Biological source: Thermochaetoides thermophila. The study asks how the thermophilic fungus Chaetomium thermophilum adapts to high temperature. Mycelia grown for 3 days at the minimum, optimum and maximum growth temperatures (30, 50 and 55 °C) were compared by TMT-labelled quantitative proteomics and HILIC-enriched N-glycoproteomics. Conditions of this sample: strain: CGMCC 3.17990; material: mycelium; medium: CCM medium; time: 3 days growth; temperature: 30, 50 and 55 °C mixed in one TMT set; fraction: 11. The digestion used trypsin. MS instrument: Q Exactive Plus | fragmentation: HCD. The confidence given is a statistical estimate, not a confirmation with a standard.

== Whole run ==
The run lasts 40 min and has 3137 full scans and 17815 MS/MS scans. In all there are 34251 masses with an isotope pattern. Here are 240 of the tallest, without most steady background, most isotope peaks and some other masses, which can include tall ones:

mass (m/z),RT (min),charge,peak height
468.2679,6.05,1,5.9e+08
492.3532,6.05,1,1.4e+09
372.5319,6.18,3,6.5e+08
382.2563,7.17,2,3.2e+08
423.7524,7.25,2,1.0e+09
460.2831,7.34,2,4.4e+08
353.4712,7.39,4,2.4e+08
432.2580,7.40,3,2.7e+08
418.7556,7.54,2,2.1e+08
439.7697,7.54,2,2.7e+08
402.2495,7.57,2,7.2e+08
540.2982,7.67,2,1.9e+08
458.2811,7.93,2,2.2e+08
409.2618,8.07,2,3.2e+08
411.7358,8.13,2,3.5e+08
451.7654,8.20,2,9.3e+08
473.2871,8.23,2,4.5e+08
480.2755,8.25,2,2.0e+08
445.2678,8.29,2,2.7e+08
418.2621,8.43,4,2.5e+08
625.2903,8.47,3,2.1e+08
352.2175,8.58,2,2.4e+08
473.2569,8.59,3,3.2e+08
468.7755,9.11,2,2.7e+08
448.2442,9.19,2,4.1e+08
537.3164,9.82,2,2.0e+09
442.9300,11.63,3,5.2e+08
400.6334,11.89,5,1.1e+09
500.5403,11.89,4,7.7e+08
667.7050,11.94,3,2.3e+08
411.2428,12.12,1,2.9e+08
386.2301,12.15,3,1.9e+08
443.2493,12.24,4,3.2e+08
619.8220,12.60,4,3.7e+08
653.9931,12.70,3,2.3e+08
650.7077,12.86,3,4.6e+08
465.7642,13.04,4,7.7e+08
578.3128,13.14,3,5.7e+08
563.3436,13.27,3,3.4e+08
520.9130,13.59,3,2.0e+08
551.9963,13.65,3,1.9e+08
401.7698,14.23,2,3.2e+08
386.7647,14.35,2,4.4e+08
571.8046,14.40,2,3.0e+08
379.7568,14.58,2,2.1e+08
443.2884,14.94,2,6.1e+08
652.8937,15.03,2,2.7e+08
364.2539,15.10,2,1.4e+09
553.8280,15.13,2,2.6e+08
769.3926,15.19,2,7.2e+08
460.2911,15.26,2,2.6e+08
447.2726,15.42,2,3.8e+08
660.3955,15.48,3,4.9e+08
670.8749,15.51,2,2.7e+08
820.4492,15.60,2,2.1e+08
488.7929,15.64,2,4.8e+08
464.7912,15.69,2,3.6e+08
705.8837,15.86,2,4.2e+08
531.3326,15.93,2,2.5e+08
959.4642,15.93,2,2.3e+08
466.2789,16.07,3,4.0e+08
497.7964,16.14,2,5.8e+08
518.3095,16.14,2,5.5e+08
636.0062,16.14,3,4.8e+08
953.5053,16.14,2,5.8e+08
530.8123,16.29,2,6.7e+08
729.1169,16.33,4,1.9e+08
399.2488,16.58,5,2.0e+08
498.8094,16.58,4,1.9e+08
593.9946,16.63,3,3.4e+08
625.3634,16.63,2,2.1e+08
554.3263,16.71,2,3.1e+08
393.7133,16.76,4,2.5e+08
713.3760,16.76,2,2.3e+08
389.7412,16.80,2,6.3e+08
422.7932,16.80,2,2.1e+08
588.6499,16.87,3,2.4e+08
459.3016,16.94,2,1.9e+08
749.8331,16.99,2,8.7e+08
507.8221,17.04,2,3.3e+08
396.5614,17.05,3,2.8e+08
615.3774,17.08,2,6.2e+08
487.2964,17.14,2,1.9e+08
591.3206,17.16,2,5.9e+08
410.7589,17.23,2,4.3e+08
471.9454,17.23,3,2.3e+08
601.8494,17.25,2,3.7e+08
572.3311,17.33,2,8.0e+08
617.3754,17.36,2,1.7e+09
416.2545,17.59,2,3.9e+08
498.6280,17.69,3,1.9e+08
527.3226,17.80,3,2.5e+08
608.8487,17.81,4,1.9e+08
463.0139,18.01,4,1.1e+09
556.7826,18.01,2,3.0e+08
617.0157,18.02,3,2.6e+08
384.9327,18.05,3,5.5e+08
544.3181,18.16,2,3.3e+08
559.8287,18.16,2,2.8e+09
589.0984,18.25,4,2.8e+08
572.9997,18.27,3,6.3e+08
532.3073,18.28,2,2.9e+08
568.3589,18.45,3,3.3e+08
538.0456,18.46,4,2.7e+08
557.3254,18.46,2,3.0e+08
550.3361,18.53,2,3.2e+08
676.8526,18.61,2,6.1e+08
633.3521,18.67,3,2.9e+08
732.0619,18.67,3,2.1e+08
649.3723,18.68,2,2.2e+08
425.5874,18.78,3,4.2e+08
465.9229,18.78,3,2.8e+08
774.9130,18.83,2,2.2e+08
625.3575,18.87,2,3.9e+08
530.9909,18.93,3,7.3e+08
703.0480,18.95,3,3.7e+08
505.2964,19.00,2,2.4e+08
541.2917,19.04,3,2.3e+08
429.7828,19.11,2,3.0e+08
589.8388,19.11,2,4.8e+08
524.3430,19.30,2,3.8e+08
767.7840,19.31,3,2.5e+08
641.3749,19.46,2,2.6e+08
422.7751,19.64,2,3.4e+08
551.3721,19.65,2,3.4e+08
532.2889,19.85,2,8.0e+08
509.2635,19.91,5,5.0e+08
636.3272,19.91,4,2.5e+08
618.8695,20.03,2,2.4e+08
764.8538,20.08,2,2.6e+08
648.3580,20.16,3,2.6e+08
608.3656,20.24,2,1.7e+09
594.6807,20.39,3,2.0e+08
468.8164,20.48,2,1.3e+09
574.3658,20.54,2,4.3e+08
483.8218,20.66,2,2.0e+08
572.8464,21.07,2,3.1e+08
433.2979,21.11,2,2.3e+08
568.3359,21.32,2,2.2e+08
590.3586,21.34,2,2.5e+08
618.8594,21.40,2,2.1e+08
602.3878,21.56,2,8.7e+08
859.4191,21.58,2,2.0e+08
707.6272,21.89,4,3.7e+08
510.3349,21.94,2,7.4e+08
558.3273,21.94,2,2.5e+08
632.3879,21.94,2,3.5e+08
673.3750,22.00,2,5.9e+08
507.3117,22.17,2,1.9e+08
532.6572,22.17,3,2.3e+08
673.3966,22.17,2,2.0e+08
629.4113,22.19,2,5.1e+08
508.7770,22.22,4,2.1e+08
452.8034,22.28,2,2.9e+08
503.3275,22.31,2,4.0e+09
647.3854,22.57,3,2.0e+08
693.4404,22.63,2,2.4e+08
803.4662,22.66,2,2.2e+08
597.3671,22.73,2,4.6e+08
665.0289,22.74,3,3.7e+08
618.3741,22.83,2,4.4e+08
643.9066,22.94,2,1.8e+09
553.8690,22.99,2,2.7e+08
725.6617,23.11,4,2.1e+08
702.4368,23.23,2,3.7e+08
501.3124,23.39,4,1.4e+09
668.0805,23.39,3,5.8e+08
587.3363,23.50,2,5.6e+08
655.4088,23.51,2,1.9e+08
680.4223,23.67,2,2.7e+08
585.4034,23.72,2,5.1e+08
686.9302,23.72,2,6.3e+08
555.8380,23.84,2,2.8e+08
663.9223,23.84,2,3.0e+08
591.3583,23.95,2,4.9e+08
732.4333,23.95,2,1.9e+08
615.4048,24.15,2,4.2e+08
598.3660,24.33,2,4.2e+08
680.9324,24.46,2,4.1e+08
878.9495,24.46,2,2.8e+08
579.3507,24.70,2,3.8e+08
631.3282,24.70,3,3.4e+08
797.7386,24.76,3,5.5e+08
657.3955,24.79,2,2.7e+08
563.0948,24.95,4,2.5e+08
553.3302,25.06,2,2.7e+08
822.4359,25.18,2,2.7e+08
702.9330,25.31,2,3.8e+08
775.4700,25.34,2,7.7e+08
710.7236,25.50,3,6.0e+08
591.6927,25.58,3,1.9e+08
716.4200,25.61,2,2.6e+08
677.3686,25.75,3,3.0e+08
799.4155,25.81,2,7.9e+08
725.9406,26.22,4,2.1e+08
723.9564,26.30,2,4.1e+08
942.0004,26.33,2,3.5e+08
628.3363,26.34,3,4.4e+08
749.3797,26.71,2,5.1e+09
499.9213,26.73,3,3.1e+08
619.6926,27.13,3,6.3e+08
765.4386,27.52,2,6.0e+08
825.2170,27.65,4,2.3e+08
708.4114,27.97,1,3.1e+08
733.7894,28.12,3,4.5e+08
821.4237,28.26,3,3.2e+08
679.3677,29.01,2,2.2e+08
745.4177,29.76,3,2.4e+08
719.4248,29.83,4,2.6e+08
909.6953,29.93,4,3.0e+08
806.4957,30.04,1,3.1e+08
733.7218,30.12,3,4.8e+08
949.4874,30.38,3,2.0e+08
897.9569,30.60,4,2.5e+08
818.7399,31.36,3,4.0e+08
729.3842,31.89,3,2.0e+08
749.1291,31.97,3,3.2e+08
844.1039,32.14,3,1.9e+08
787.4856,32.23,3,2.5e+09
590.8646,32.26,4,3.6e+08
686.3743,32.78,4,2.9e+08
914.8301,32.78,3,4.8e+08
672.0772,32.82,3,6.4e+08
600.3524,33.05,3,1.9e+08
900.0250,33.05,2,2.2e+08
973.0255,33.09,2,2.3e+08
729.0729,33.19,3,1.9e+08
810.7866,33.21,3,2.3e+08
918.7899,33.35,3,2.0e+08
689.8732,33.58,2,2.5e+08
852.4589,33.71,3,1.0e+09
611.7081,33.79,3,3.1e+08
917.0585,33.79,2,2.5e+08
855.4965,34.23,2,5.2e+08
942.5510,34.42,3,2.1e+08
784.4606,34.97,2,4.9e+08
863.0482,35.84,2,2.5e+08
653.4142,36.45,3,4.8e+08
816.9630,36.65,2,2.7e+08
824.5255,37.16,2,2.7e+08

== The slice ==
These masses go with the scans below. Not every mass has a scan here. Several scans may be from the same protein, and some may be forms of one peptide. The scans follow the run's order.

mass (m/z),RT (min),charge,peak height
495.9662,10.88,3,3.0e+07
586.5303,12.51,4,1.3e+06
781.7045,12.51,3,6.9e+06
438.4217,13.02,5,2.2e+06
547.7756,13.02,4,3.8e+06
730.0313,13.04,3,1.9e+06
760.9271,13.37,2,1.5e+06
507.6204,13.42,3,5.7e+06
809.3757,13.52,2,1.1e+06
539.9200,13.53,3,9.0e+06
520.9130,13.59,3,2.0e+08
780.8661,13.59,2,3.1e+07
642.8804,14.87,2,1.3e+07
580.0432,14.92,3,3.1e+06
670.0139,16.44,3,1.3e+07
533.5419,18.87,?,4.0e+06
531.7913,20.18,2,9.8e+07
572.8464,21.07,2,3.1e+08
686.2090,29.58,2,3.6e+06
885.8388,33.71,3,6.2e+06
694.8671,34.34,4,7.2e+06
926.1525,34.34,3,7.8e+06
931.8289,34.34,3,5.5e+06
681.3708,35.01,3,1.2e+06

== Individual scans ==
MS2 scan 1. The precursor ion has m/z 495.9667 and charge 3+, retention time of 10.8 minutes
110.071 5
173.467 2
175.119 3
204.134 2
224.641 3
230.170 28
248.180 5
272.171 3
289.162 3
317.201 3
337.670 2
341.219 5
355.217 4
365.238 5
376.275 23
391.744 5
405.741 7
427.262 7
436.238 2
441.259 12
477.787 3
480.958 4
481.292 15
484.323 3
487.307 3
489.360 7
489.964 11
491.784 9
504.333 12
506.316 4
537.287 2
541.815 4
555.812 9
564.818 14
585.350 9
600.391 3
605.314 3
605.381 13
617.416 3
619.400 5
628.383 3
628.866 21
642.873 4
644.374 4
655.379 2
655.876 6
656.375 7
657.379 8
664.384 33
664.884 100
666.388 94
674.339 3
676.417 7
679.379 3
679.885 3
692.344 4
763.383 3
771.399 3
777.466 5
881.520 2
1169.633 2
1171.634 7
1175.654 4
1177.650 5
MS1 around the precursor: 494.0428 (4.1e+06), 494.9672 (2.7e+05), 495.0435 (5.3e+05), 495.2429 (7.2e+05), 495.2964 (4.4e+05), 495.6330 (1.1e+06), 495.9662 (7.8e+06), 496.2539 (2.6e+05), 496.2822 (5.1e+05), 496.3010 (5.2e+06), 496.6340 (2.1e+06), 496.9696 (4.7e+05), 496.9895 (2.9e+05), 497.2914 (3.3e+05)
Peaks accounted for:
230.170 → intact tag
355.217 → y3++
365.238 → a1
376.275 → y1
405.741 → y4++
489.964 → precursor-H2O+++
506.316 → b2
619.400 → b3
676.417 → b4
777.466 → b5
Candidate peptides:
1. [+229.1629]-YILGTFWK[+229.1629] (confidence 0.65)

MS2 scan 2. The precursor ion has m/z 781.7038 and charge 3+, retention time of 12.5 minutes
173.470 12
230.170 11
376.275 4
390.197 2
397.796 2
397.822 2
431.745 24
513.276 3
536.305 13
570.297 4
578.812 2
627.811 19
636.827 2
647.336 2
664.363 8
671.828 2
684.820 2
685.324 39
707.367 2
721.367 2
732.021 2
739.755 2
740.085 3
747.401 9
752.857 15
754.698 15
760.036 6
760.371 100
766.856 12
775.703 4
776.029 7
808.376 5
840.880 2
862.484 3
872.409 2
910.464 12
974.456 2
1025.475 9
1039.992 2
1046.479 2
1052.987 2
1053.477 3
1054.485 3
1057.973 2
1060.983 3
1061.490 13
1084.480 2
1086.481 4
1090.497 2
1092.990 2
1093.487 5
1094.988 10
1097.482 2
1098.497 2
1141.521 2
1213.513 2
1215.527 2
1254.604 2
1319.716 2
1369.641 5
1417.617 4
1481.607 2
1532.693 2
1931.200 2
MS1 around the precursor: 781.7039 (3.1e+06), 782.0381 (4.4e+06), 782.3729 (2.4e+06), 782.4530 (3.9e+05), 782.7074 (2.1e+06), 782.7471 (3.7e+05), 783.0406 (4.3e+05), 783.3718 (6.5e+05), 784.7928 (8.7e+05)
Peaks accounted for:
230.170 → intact tag
376.275 → y1
390.197 → b1
431.745 → b3++
513.276 → b4++
536.305 → y2
570.297 → b5++
627.811 → b6++
647.336 → y3-NH3
664.363 → y3
685.324 → b7++
747.401 → y4-CH4SO
760.371 → precursor-CH4SO+++
766.856 → b8++
775.703 → precursor-H2O+++
776.029 → precursor-NH3+++
862.484 → b3
910.464 → y5-CH4SO
974.456 → y5
1254.604 → b6
1369.641 → b7
1417.617 → y9-CH4SO
1481.607 → y9
1532.693 → b8
Candidate peptides:
1. [+229.1629]-C[+57.0215]K[+229.1629]DYNDDYM[+15.9949]QC[+57.0215]K[+229.1629] (confidence 0.99)

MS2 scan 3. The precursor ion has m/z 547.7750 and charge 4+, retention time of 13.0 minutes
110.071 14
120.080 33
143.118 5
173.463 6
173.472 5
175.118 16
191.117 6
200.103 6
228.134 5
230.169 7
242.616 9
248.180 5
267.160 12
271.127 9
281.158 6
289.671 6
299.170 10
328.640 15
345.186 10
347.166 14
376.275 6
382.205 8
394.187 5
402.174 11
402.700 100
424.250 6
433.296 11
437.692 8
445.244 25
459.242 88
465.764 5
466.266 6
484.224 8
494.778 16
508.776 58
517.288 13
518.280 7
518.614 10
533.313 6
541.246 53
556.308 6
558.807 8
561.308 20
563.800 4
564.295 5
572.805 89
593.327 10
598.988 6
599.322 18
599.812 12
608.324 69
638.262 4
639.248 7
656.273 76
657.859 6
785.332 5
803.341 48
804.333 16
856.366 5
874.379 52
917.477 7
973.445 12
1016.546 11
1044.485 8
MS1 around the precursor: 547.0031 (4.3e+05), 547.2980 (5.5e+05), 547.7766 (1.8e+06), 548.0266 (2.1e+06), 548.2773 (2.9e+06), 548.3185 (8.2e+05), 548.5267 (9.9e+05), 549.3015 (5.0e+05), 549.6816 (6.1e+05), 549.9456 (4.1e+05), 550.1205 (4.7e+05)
Peaks accounted for:
110.071 → immonium H
120.080 → immonium F
175.118 → y1
200.103 → int. QA
228.134 → int. VQ
230.169 → intact tag
242.616 → y4++
271.127 → y5++
281.158 → b3++
299.170 → int. VQA
328.640 → y6++
345.186 → b4++
347.166 → y3
382.205 → b8+++
394.187 → b5-NH3++
402.174 → y7++
402.700 → b5++
424.250 → b2
437.692 → y8++
459.242 → b6++
484.224 → y4
508.776 → b7++
533.313 → a3
541.246 → y5
561.308 → b3
563.800 → b8-H2O++
564.295 → b8-NH3++
572.805 → b8++
599.322 → b9-H2O++
599.812 → b9-NH3++
608.324 → b9++
638.262 → y6-H2O
639.248 → y6-NH3
656.273 → y6
657.859 → b10++
785.332 → y7-H2O
803.341 → y7
856.366 → y8-H2O
874.379 → y8
917.477 → b6
973.445 → y9
1016.546 → b7
1044.485 → y10
Candidate peptides:
1. [+229.1629]-HGHQDLVQAVAFN[+0.9840]GHGDR (confidence 0.99)

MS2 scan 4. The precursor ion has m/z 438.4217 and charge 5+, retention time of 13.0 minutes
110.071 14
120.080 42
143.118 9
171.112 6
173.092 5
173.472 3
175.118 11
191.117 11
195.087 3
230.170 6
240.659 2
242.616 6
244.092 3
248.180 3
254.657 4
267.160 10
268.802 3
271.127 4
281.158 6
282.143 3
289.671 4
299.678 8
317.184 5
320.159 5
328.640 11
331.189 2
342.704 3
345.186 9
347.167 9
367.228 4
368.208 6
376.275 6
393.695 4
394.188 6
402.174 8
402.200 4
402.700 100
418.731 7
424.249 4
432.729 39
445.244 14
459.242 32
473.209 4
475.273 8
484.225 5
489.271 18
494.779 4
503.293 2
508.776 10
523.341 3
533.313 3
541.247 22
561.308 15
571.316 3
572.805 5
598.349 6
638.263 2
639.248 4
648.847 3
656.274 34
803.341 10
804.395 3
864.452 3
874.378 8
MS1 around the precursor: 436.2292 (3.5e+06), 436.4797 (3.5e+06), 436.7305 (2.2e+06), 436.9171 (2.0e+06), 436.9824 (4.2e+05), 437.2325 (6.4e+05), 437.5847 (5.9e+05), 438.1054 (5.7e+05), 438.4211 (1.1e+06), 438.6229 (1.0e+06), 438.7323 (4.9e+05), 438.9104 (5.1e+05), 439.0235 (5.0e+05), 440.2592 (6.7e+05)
Same neutral mass as scan 3, at another charge and at about the same time. Shared peaks include scan 3's y4++, y5, y5++, y6, y6++, y7, y7++ and y8.
Peaks accounted for:
110.071 → immonium H
120.080 → immonium F
143.118 → int. AV-CO
171.112 → int. AV
175.118 → y1
195.087 → int. GH
230.170 → intact tag
242.616 → y4++
244.092 → int. QD
268.802 → b5+++
271.127 → y5++
281.158 → b3++
328.640 → y6++
345.186 → b4++
347.167 → y3
367.228 → b1
393.695 → b5-H2O++
394.188 → b5-NH3++
402.174 → y7++
402.700 → b5++
424.249 → b2
459.242 → b6++
484.225 → y4
508.776 → b7++
533.313 → a3
541.247 → y5
561.308 → b3
572.805 → b8++
638.263 → y6-H2O
639.248 → y6-NH3
648.847 → b10-H2O++
656.274 → y6
803.341 → y7
804.395 → b5
874.378 → y8
Candidate peptides:
1. [+229.1629]-HGHQDLVQAVAFN[+0.9840]GHGDR (confidence 0.99)

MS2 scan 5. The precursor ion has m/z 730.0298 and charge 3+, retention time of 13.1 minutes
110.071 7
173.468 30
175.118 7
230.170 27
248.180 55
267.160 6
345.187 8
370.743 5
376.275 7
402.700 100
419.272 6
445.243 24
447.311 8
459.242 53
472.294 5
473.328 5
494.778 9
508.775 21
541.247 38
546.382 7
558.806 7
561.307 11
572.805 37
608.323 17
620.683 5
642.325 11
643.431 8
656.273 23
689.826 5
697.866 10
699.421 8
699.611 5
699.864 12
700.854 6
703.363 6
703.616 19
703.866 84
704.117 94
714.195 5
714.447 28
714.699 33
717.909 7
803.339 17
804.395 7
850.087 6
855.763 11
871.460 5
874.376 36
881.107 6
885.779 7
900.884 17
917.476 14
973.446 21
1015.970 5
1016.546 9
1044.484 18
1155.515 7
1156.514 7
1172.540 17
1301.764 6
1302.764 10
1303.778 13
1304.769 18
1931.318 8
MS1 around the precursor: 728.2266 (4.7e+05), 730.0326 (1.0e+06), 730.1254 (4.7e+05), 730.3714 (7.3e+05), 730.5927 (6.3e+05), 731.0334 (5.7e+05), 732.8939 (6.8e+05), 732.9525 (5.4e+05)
Same neutral mass as scan 3, in a different charge state and at about the same time. Recurring here: scan 3's b9++, y1, y5, y6, y7, y8, y9 and y10.
Peaks accounted for:
110.071 → immonium H
175.118 → y1
230.170 → intact tag
345.187 → b4++
402.700 → b5++
459.242 → b6++
508.775 → b7++
541.247 → y5
561.307 → b3
572.805 → b8++
608.323 → b9++
656.273 → y6
803.339 → y7
804.395 → b5
874.376 → y8
917.476 → b6
973.446 → y9
1016.546 → b7
1044.484 → y10
1155.515 → y11-NH3
1156.514 → y11-NH3 M+1
1172.540 → y11
Candidate peptides:
1. [+229.1629]-HGHQDLVQAVAFN[+0.9840]GHGDR (confidence 0.99)

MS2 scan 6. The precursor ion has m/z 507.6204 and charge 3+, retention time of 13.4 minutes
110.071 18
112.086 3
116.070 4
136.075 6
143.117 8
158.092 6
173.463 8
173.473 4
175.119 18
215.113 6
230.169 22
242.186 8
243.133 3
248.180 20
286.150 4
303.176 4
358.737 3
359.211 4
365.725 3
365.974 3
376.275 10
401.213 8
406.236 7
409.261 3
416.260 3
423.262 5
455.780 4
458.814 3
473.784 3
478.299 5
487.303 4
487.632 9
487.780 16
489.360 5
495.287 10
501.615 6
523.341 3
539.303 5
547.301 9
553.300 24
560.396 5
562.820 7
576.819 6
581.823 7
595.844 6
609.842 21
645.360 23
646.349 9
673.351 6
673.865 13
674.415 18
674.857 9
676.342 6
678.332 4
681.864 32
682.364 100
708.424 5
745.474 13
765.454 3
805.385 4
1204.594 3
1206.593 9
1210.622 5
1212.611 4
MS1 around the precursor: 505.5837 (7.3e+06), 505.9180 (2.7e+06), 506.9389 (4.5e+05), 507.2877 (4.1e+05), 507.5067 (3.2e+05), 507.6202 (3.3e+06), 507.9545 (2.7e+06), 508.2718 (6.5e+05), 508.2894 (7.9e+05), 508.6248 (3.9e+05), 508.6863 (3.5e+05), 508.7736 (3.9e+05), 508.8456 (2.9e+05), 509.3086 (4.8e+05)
Peaks accounted for:
112.086 → immonium R-NH3
158.092 → y1-NH3
175.119 → y1
215.113 → y2-NH3
230.169 → intact tag
286.150 → y3-NH3
303.176 → y3
358.737 → b2++
359.211 → b1
416.260 → y4
423.262 → b3++
487.780 → b4++
501.615 → precursor-H2O+++
547.301 → y5
553.300 → b5++
581.823 → y8++
609.842 → b6++
645.360 → b7++
673.865 → b8++
676.342 → y6
805.385 → y7
Candidate peptides:
1. [+229.1629]-EK[+229.1629]EEMLAGR (confidence 0.99)

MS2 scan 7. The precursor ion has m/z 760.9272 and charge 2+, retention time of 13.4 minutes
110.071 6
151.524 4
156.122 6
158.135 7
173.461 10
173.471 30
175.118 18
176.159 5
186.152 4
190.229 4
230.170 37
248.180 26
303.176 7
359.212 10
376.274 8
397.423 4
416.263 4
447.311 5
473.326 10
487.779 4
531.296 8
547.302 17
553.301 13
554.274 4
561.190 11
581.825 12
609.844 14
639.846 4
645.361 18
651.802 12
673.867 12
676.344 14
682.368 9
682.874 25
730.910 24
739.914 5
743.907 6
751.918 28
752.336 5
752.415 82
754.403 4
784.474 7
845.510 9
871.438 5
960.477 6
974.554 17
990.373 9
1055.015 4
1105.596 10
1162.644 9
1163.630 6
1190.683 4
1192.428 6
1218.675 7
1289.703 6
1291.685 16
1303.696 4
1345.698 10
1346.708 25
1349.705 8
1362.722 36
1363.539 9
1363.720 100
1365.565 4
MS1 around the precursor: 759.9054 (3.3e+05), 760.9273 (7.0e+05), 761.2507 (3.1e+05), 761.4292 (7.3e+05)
Same neutral mass as scan 6, at another charge and at about the same time. The peaks in common include scan 6's b7++, b8++, y1, y3, y4, y5, y6 and y8++.
Peaks accounted for:
175.118 → y1
230.170 → intact tag
303.176 → y3
359.212 → b1
416.263 → y4
487.779 → b4++
547.302 → y5
553.301 → b5++
581.825 → y8++
609.844 → b6++
645.361 → b7++
673.867 → b8++
676.344 → y6
751.918 → precursor-H2O++
752.415 → precursor-NH3++
845.510 → b3
974.554 → b4
1105.596 → b5
1162.644 → y8
1190.683 → a6
1218.675 → b6
1289.703 → b7
Candidate peptides:
1. [+229.1629]-EK[+229.1629]EEMLAGR (confidence 0.99)

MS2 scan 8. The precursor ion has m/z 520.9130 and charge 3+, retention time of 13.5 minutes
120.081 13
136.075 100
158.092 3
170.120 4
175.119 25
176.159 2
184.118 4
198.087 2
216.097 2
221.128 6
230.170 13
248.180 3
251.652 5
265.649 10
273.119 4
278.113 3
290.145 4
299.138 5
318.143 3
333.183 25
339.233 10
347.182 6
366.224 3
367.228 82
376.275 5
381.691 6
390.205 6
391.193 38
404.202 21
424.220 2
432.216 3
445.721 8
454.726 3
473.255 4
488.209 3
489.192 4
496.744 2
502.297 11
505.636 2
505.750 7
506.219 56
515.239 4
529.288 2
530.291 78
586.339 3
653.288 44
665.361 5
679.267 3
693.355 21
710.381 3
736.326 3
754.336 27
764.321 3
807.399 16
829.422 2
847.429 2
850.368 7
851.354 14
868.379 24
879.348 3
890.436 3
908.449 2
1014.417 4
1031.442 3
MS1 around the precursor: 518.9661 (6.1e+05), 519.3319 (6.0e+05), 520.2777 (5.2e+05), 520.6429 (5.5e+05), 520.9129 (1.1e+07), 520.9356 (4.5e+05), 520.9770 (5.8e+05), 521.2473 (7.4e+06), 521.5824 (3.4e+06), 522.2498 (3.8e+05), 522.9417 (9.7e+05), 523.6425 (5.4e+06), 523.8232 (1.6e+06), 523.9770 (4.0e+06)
Peaks accounted for:
120.081 → immonium F
136.075 → immonium Y
158.092 → y1-NH3
175.119 → y1
184.118 → b1++
198.087 → int. NT-H2O
216.097 → int. NT
230.170 → intact tag
265.649 → b2++
273.119 → y2-NH3
278.113 → int. YN
290.145 → y2
318.143 → y5-H2O++
339.233 → a1
347.182 → b3++
367.228 → b1
391.193 → y3
404.202 → b4++
445.721 → b5-H2O++
454.726 → b5++
488.209 → y4-H2O
489.192 → y4-NH3
502.297 → a2
506.219 → y4
515.239 → precursor-NH3+++
530.291 → b2
653.288 → y5
665.361 → a3
693.355 → b3
736.326 → y6-H2O
754.336 → y6
807.399 → b4
850.368 → y7-H2O
851.354 → y7-NH3
868.379 → y7
890.436 → b5-H2O
908.449 → b5
1014.417 → y8-NH3
1031.442 → y8
Candidate peptides:
1. [+229.1629]-HYYNTFDTDR (confidence 0.99)

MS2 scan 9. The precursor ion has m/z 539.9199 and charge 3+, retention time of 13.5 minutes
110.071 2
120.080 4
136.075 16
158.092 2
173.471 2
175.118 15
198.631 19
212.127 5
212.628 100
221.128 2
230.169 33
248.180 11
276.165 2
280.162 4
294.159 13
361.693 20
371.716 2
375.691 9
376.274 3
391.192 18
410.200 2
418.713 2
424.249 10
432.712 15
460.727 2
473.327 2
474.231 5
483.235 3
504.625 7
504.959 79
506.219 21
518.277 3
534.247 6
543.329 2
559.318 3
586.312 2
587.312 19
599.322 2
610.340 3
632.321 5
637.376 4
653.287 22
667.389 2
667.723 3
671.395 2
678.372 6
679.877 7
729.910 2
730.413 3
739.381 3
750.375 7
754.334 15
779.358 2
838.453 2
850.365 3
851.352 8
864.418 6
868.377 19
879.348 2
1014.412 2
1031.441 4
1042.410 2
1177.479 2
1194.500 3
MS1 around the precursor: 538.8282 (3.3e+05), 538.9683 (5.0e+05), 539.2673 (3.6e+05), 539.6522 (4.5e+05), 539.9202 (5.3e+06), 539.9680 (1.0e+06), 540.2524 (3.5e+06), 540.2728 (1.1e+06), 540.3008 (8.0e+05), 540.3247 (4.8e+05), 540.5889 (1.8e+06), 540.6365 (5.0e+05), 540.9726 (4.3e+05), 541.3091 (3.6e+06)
Against scan 8, this peptide measures about 57.02 Da heavier. Recurring here: scan 8's y1, y3, y4, y5, y6, y7 and y8. Shifted by that mass, divided by the ion's charge: scan 8's b1 to 424.249, b1++ to 212.628, b2 to 587.312, b2++ to 294.159, b3 to 750.375.
Peaks accounted for:
110.071 → immonium H
120.080 → immonium F
136.075 → immonium Y
158.092 → y1-NH3
175.118 → y1
212.628 → b1++
230.169 → intact tag
294.159 → b2++
375.691 → b3++
391.192 → y3
424.249 → b1
432.712 → b4++
474.231 → b5-H2O++
483.235 → b5++
506.219 → y4
534.247 → precursor-NH3+++
559.318 → a2
587.312 → b2
653.287 → y5
750.375 → b3
754.334 → y6
850.365 → y7-H2O
851.352 → y7-NH3
864.418 → b4
868.377 → y7
1014.412 → y8-NH3
1031.441 → y8
1177.479 → y9-NH3
1194.500 → y9
Candidate peptides:
1. [+229.1629]-H[+57.0215]YYNTFDTDR (confidence 0.90)

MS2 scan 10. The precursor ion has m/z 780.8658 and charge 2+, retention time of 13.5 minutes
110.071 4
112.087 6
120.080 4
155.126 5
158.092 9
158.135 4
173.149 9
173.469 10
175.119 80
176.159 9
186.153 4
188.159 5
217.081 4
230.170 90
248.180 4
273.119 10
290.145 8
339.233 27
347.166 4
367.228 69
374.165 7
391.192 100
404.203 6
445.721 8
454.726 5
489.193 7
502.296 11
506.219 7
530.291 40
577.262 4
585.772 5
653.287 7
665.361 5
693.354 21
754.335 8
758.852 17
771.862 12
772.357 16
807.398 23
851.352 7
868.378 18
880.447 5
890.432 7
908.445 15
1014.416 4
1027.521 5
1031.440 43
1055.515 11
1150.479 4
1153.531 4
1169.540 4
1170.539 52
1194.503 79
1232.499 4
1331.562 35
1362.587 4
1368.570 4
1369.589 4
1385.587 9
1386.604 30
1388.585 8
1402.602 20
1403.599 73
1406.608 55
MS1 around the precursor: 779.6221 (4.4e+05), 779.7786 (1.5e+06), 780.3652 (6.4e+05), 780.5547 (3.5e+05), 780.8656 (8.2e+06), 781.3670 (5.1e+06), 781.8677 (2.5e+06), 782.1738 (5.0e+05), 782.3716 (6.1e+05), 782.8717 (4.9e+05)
Same neutral mass as scan 8, in a different charge state and at about the same time. Shared peaks include that scan's y1, y2, y3, y4, y5, y6, y7 and y8.
Peaks accounted for:
110.071 → immonium H
112.087 → immonium R-NH3
120.080 → immonium F
158.092 → y1-NH3
175.119 → y1
217.081 → int. DT
230.170 → intact tag
273.119 → y2-NH3
290.145 → y2
339.233 → a1
367.228 → b1
374.165 → y3-NH3
391.192 → y3
445.721 → b5-H2O++
454.726 → b5++
489.193 → y4-NH3
502.296 → a2
506.219 → y4
530.291 → b2
577.262 → b7-NH3++
585.772 → b7++
653.287 → y5
665.361 → a3
693.354 → b3
754.335 → y6
771.862 → precursor-H2O++
772.357 → precursor-NH3++
807.398 → b4
851.352 → y7-NH3
868.378 → y7
880.447 → a5
890.432 → b5-H2O
908.445 → b5
1014.416 → y8-NH3
1027.521 → a6
1031.440 → y8
1055.515 → b6
1170.539 → b7
1194.503 → y9
1369.589 → b9-NH3
1386.604 → b9
Candidate peptides:
1. [+229.1629]-HYYNTFDTDR (confidence 0.99)

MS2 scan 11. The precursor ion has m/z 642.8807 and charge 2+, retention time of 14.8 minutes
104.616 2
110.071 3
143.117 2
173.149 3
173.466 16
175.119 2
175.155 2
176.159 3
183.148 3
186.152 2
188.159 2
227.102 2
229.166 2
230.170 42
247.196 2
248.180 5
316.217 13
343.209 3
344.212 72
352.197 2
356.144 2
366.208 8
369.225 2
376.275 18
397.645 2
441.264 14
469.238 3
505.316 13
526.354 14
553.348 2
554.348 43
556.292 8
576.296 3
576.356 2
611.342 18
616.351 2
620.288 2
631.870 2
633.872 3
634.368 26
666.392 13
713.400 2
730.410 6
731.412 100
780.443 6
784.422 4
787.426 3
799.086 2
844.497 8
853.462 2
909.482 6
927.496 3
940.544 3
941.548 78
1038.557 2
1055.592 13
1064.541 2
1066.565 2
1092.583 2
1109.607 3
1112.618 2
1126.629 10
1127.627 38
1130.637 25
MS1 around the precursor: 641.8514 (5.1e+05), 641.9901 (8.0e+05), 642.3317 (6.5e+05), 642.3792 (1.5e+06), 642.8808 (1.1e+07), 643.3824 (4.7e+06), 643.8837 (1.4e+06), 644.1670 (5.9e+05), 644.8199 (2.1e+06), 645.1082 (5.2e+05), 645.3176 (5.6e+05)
Peaks accounted for:
227.102 → int. PE
230.170 → intact tag
316.217 → a1
344.212 → b1
356.144 → int. PEE
366.208 → y4++
376.275 → y1
441.264 → b2
505.316 → y2
526.354 → a3
554.348 → b3
616.351 → y3-H2O
633.872 → precursor-H2O++
713.400 → y4-H2O
731.412 → y4
780.443 → b5
844.497 → y5
909.482 → b6
941.548 → y6
Candidate peptides:
1. [+229.1629]-NPLPEEK[+229.1629] (confidence 0.99)

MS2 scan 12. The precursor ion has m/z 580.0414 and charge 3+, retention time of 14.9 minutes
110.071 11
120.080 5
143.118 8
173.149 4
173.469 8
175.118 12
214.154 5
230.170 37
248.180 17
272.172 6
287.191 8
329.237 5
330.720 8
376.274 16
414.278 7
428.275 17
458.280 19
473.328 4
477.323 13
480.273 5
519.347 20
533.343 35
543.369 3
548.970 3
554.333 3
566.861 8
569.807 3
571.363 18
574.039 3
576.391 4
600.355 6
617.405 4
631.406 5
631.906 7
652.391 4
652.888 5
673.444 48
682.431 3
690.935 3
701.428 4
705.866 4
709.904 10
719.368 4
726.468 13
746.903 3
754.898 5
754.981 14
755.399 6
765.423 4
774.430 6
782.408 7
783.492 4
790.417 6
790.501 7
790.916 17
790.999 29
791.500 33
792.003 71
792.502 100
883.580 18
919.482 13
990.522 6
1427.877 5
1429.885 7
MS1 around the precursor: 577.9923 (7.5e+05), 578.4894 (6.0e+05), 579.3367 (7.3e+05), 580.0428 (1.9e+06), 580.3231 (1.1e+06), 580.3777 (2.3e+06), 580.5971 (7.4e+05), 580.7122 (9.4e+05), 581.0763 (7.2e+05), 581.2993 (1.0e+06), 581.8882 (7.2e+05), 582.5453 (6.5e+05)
Peaks accounted for:
230.170 → intact tag
287.191 → b1
376.274 → y1
428.275 → b5++
477.323 → y2
480.273 → b4-H2O
533.343 → b7++
574.039 → precursor-H2O+++
576.391 → y3
631.406 → b9++
631.906 → b9++ M+1
673.444 → y4
726.468 → y10++
883.580 → y6
Candidate peptides:
1. [+229.1629]-GPGGK[+229.1629]PLPVTK[+229.1629] (confidence 0.99)

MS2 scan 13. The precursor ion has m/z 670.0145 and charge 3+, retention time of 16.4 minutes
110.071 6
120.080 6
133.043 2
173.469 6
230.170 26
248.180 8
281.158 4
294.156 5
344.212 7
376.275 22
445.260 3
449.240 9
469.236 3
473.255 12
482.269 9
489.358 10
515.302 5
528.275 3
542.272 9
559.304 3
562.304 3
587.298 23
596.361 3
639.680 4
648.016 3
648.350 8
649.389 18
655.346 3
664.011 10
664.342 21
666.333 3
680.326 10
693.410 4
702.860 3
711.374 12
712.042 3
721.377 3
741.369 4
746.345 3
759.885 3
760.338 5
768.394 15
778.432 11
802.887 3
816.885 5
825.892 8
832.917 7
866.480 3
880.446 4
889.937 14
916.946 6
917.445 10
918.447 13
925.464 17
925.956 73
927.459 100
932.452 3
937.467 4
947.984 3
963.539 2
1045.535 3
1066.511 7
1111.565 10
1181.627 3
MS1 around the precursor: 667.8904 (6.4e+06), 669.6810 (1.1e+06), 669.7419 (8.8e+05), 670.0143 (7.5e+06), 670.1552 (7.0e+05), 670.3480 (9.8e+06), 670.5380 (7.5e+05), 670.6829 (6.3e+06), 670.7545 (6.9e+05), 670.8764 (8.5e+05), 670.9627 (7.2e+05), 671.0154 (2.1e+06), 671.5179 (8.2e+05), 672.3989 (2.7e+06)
Peaks accounted for:
120.080 → immonium F
133.043 → immonium C(cam)
230.170 → intact tag
344.212 → b1
376.275 → y1
445.260 → a2
449.240 → b6++
469.236 → b7-NH3++
473.255 → b2
489.358 → y2
542.272 → b8++
559.304 → a3
587.298 → b3
649.389 → y3
664.011 → precursor-H2O+++
664.342 → precursor-NH3+++
680.326 → b10++
702.860 → y10-NH3++
711.374 → y10++
741.369 → b5
759.885 → y11-NH3++
760.338 → b11++
768.394 → y11++
778.432 → y4
816.885 → b12++
832.917 → y12++
880.446 → b6-NH3
937.467 → b7-NH3
1066.511 → b8-NH3
1111.565 → y7
Candidate peptides:
1. [+229.1629]-NENPGRGEFEC[+57.0215]LK[+229.1629] (confidence 0.99)

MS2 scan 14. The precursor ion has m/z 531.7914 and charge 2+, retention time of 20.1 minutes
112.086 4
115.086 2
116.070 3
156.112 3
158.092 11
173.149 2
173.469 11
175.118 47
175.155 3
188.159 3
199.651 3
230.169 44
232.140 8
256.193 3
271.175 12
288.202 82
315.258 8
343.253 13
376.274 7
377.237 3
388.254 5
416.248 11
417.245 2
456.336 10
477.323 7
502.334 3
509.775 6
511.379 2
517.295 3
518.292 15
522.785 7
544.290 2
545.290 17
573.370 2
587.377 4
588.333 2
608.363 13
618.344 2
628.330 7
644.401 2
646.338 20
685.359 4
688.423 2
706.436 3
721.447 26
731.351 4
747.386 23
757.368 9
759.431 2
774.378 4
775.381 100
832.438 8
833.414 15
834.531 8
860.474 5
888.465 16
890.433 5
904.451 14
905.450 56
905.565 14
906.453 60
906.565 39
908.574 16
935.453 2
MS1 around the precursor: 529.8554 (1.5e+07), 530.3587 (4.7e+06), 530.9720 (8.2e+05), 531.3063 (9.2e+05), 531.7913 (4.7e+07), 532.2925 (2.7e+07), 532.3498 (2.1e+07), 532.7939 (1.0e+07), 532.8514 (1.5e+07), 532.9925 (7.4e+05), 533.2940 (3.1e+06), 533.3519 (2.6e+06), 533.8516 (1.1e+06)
Peaks accounted for: nothing assigned
Candidate peptides: no reliable match

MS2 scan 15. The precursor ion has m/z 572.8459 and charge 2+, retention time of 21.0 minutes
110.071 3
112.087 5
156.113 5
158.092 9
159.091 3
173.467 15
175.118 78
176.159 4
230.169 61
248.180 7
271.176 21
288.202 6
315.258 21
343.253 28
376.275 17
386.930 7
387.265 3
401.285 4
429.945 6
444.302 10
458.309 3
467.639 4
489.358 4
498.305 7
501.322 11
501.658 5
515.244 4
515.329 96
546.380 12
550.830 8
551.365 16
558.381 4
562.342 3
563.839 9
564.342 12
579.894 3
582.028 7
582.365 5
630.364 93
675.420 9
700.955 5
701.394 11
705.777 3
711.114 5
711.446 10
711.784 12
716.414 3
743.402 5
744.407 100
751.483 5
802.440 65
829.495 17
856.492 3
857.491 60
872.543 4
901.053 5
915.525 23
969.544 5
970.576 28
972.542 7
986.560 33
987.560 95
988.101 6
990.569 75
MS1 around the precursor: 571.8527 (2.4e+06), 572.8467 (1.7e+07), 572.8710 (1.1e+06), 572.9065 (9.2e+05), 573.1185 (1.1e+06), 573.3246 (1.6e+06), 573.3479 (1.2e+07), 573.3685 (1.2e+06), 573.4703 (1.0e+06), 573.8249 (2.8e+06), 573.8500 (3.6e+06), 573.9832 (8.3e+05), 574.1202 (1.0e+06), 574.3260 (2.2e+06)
Peaks accounted for:
112.087 → immonium R-NH3
158.092 → y1-NH3
175.118 → y1
230.169 → intact tag
271.176 → y2-NH3
288.202 → y2
315.258 → a1
343.253 → b1
401.285 → y3
444.302 → b2
498.305 → y4-NH3
563.839 → precursor-H2O++
564.342 → precursor-H2O++ M+1
630.364 → b4
701.394 → y6
716.414 → a5
744.407 → b5
802.440 → y7
829.495 → a6
857.491 → b6
970.576 → b7
Candidate peptides:
1. [+229.1629]-ITADNILR (confidence 0.99)

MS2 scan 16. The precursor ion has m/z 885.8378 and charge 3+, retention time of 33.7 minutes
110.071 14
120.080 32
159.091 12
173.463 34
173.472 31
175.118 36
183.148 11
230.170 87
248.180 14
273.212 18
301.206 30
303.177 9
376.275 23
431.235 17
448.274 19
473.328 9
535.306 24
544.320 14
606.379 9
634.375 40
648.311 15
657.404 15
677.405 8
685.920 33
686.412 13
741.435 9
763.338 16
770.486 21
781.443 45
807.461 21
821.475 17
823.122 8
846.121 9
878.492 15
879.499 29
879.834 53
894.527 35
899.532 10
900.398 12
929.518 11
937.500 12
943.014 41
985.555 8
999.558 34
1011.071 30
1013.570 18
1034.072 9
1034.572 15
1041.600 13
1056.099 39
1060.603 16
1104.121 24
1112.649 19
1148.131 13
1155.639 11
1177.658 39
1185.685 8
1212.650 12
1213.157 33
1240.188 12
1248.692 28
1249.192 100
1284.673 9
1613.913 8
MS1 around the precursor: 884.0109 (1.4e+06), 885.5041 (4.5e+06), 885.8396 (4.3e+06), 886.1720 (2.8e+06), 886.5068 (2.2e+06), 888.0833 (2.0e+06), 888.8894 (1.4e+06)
Peaks accounted for:
120.080 → immonium F
175.118 → y1
230.170 → intact tag
273.212 → a1
301.206 → b1
303.177 → y2
431.235 → y3
448.274 → b2
535.306 → b3
544.320 → y4
606.379 → a4
634.375 → b4
657.404 → y5
677.405 → y9-NH3++
685.920 → y9++
741.435 → y10-H2O++
770.486 → y6
781.443 → b5
807.461 → y11++
821.475 → b10++
878.492 → b11++
879.499 → precursor-H2O+++
879.834 → precursor-NH3+++
894.527 → b6
899.532 → y7
943.014 → b12++
999.558 → b13++
1011.071 → y14++
1013.570 → y8
1041.600 → b7
1056.099 → b14++
1060.603 → y15++
1104.121 → y16++
1112.649 → b15++
1155.639 → b8
1177.658 → y17++
1284.673 → b9
1613.913 → y11
Candidate peptides:
1. [+229.1629]-AFSVFLFNEK[+229.1629]NELLLQQR picked at isotope +1 (confidence 0.99)

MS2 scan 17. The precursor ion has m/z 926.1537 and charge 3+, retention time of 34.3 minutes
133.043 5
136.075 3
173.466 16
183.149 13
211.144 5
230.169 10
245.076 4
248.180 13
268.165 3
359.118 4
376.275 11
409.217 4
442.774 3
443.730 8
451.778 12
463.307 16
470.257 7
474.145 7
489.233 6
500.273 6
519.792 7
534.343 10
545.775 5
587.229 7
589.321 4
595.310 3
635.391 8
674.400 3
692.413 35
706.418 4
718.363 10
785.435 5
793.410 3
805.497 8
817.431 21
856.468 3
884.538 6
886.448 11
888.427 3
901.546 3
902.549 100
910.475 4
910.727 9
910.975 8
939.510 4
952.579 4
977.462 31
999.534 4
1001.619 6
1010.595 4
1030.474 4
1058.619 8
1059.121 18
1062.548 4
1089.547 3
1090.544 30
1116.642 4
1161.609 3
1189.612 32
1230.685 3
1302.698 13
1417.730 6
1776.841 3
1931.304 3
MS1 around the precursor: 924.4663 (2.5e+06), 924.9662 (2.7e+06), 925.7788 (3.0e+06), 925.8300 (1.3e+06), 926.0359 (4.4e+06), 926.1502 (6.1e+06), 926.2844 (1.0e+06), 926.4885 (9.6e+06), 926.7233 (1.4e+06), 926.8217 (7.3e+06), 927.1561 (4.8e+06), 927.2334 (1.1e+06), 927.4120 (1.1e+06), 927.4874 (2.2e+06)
Peaks accounted for:
133.043 → immonium C(cam)
183.149 → int. PI-CO
211.144 → int. PI
230.169 → intact tag
245.076 → int. DE
268.165 → int. PIG
359.118 → int. DEN
376.275 → y1
442.774 → y7-H2O++
451.778 → y7++
463.307 → y2
474.145 → int. DEND
534.343 → y3
589.321 → b3
635.391 → y4
674.400 → y5-H2O
692.413 → y5
718.363 → b4
805.497 → y6
817.431 → b5
884.538 → y7-H2O
902.549 → y7
977.462 → b6
1001.619 → y8
1062.548 → a7
1090.544 → b7
1116.642 → y9
1189.612 → b8
1230.685 → y10
1302.698 → b9
1417.730 → b10
Candidate peptides:
1. [+229.1629]-LMDEVC[+57.0215]IVLDENDVPIGTASK[+229.1629] (confidence 0.99)

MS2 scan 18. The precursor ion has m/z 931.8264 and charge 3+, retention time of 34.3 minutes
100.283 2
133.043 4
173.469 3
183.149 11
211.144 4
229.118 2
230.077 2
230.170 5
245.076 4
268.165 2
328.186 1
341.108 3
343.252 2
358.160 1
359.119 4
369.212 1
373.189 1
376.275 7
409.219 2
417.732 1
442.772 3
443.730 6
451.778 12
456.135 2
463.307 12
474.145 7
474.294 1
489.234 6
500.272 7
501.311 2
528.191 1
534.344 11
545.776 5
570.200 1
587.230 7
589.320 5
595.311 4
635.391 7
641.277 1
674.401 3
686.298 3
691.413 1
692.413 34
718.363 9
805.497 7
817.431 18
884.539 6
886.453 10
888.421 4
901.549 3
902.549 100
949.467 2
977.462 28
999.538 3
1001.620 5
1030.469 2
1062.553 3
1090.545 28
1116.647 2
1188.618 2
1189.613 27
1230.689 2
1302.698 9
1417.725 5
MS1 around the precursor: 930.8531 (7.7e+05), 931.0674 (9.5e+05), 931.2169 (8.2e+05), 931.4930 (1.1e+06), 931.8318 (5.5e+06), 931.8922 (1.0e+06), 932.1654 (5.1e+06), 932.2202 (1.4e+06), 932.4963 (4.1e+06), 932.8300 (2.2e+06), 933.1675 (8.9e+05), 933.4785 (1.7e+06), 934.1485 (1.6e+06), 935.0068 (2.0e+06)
Peaks accounted for:
133.043 → immonium C(cam)
229.118 → int. EV
230.077 → int. ND
230.170 → intact tag
245.076 → int. DE
328.186 → int. VLD
341.108 → int. DEN-H2O
343.252 → b1
358.160 → int. LDE
359.119 → int. DEN
373.189 → int. VC[+57.0215]I
376.275 → y1
463.307 → y2
474.145 → int. DEND
474.294 → b2
534.344 → y3
589.320 → b3
635.391 → y4
674.401 → y5-H2O
692.413 → y5
718.363 → b4
805.497 → y6
817.431 → b5
949.467 → a6
977.462 → b6
1062.553 → a7
1090.545 → b7
1189.613 → b8
1302.698 → b9
1417.725 → b10
Candidate peptides:
1. [+229.1629]-LMDEVC[+57.0215]IVLDENDVP[+15.9949]IGTASK[+229.1629] picked at isotope +1 (confidence 0.90)

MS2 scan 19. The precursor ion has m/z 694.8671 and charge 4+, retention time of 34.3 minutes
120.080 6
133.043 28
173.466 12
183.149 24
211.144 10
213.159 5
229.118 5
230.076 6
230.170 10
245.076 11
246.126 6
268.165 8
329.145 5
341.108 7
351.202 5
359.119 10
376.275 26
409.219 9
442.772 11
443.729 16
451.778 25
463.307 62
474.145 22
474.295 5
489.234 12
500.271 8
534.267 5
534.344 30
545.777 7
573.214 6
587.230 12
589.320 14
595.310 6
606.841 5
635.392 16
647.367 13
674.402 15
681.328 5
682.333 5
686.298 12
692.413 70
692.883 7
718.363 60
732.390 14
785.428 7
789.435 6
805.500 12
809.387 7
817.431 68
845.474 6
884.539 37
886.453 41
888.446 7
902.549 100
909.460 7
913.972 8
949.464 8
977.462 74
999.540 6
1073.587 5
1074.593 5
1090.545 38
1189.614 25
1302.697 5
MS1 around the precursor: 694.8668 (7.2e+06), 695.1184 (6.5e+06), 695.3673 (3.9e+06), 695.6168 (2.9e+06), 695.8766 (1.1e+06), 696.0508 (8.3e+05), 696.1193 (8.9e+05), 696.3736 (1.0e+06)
Same neutral mass as scan 17, at another charge and at about the same time. Shared peaks include scan 17's y1, y2, y3, y4, y5, y6, y7 and y7++.
Peaks accounted for:
133.043 → immonium C(cam)
183.149 → int. PI-CO
211.144 → int. PI
213.159 → int. IV
229.118 → int. EV
230.076 → int. ND
230.170 → intact tag
245.076 → int. DE
268.165 → int. PIG
329.145 → int. NDV
341.108 → int. DEN-H2O
359.119 → int. DEN
376.275 → y1
442.772 → y7-H2O++
451.778 → y7++
463.307 → y2
474.145 → int. DEND
474.295 → b2
534.344 → y3
589.320 → b3
606.841 → y10-H2O++
635.392 → y4
674.402 → y5-H2O
692.413 → y5
718.363 → b4
789.435 → a5
805.500 → y6
817.431 → b5
884.539 → y7-H2O
902.549 → y7
949.464 → a6
977.462 → b6
1090.545 → b7
1189.614 → b8
1302.697 → b9
Candidate peptides:
1. [+229.1629]-LMDEVC[+57.0215]IVLDENDVPIGTASK[+229.1629] (confidence 0.99)

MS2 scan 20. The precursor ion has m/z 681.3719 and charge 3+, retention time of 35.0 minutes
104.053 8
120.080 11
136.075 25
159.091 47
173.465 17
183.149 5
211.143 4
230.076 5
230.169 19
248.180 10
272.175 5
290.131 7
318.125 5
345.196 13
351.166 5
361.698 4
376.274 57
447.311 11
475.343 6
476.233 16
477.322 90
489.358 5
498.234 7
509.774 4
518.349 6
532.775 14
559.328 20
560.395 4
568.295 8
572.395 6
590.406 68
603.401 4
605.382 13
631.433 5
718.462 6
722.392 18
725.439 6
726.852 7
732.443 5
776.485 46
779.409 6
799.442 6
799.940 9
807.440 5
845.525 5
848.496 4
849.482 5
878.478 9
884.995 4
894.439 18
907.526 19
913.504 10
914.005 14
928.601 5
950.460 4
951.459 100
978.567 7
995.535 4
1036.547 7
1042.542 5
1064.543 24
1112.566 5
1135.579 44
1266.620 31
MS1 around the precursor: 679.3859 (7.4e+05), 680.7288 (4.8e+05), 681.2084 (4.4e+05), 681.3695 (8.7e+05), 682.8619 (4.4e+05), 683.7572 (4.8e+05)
Peaks accounted for:
104.053 → immonium M
136.075 → immonium Y
159.091 → immonium W
230.076 → int. GDG
230.169 → intact tag
290.131 → int. MW-CO
318.125 → int. MW
345.196 → b1
376.274 → y1
477.322 → y2
559.328 → b3
572.395 → y3-H2O
590.406 → y3
722.392 → b4
776.485 → y4
779.409 → b5
894.439 → b6
907.526 → y5
951.459 → b7
978.567 → y6
1036.547 → a8
1064.543 → b8
1135.579 → b9
1266.620 → b10
Candidate peptides:
1. [+229.1629]-N[+0.9840]TLYGDGLAMWLTK[+229.1629] (confidence 0.99)

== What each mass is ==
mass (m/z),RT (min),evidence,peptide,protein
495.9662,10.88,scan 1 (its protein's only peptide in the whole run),[+229.1629]-YILGTFWK[+229.1629] (uncertain),"P-type phospholipid transporter (G0SHD4), if the peptide is right (rests on one peptide)"
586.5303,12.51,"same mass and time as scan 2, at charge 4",[+229.1629]-C[+57.0215]K[+229.1629]DYNDDYM[+15.9949]QC[+57.0215]K[+229.1629],NADH-ubiquinone oxidoreductase (G0S0R3)
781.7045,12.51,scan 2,[+229.1629]-C[+57.0215]K[+229.1629]DYNDDYM[+15.9949]QC[+57.0215]K[+229.1629],NADH-ubiquinone oxidoreductase (G0S0R3)
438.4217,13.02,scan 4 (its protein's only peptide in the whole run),[+229.1629]-HGHQDLVQAVAFN[+0.9840]GHGDR,SEH1 (rests on one peptide)
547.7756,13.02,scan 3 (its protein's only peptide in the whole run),[+229.1629]-HGHQDLVQAVAFN[+0.9840]GHGDR,SEH1 (rests on one peptide)
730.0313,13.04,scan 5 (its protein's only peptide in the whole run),[+229.1629]-HGHQDLVQAVAFN[+0.9840]GHGDR,SEH1 (rests on one peptide)
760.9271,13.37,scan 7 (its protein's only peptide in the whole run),[+229.1629]-EK[+229.1629]EEMLAGR,Acetyltransferase-like protein (G0S9A3) (rests on one peptide)
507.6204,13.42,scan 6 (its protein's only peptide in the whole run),[+229.1629]-EK[+229.1629]EEMLAGR,Acetyltransferase-like protein (G0S9A3) (rests on one peptide)
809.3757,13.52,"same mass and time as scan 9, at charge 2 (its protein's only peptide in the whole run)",[+229.1629]-H[+57.0215]YYNTFDTDR,Nuclear transport factor 2 (G0SAM3) (rests on one peptide)
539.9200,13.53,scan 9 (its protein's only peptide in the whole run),[+229.1629]-H[+57.0215]YYNTFDTDR,Nuclear transport factor 2 (G0SAM3) (rests on one peptide)
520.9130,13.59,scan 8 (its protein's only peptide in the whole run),[+229.1629]-HYYNTFDTDR,Nuclear transport factor 2 (G0SAM3) (rests on one peptide)
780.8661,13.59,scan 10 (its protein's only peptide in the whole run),[+229.1629]-HYYNTFDTDR,Nuclear transport factor 2 (G0SAM3) (rests on one peptide)
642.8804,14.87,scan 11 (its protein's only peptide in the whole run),[+229.1629]-NPLPEEK[+229.1629],glycerol-3-phosphate dehydrogenase (G0RZ04) (rests on one peptide)
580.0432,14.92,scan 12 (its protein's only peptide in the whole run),[+229.1629]-GPGGK[+229.1629]PLPVTK[+229.1629],Putative heavy metal protein (G0S6Y0) (rests on one peptide)
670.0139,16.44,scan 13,[+229.1629]-NENPGRGEFEC[+57.0215]LK[+229.1629],NADH-ubiquinone oxidoreductase (G0S0R3)
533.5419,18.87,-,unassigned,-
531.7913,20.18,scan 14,unassigned,-
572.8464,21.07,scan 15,[+229.1629]-ITADNILR,isopentenyl-diphosphate Delta-isomerase (G0S5S2)
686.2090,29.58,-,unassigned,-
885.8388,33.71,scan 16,[+229.1629]-AFSVFLFNEK[+229.1629]NELLLQQR picked at isotope +1,isopentenyl-diphosphate Delta-isomerase (G0S5S2)
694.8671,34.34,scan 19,[+229.1629]-LMDEVC[+57.0215]IVLDENDVPIGTASK[+229.1629],isopentenyl-diphosphate Delta-isomerase (G0S5S2)
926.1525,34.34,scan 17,[+229.1629]-LMDEVC[+57.0215]IVLDENDVPIGTASK[+229.1629],isopentenyl-diphosphate Delta-isomerase (G0S5S2)
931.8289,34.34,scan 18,[+229.1629]-LMDEVC[+57.0215]IVLDENDVP[+15.9949]IGTASK[+229.1629] picked at isotope +1,isopentenyl-diphosphate Delta-isomerase (G0S5S2)
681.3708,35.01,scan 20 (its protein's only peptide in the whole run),[+229.1629]-N[+0.9840]TLYGDGLAMWLTK[+229.1629],L-type lectin-like domain-containing protein (G0S517) (rests on one peptide)

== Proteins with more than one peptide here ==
- Scans 2 and 13: 2 peptides of NADH-ubiquinone oxidoreductase (CTHT_0010950, G0S0R3, Chaetomium thermophilum). These scans cover residues 47-71 of its 186 residues.
- Scans 15, 16, 17, 18 and 19: 3 peptides of isopentenyl-diphosphate Delta-isomerase (CTHT_0033420, G0S5S2, Chaetomium thermophilum). These scans cover residues 12-19, 41-61 and 78-95 of its 253 residues.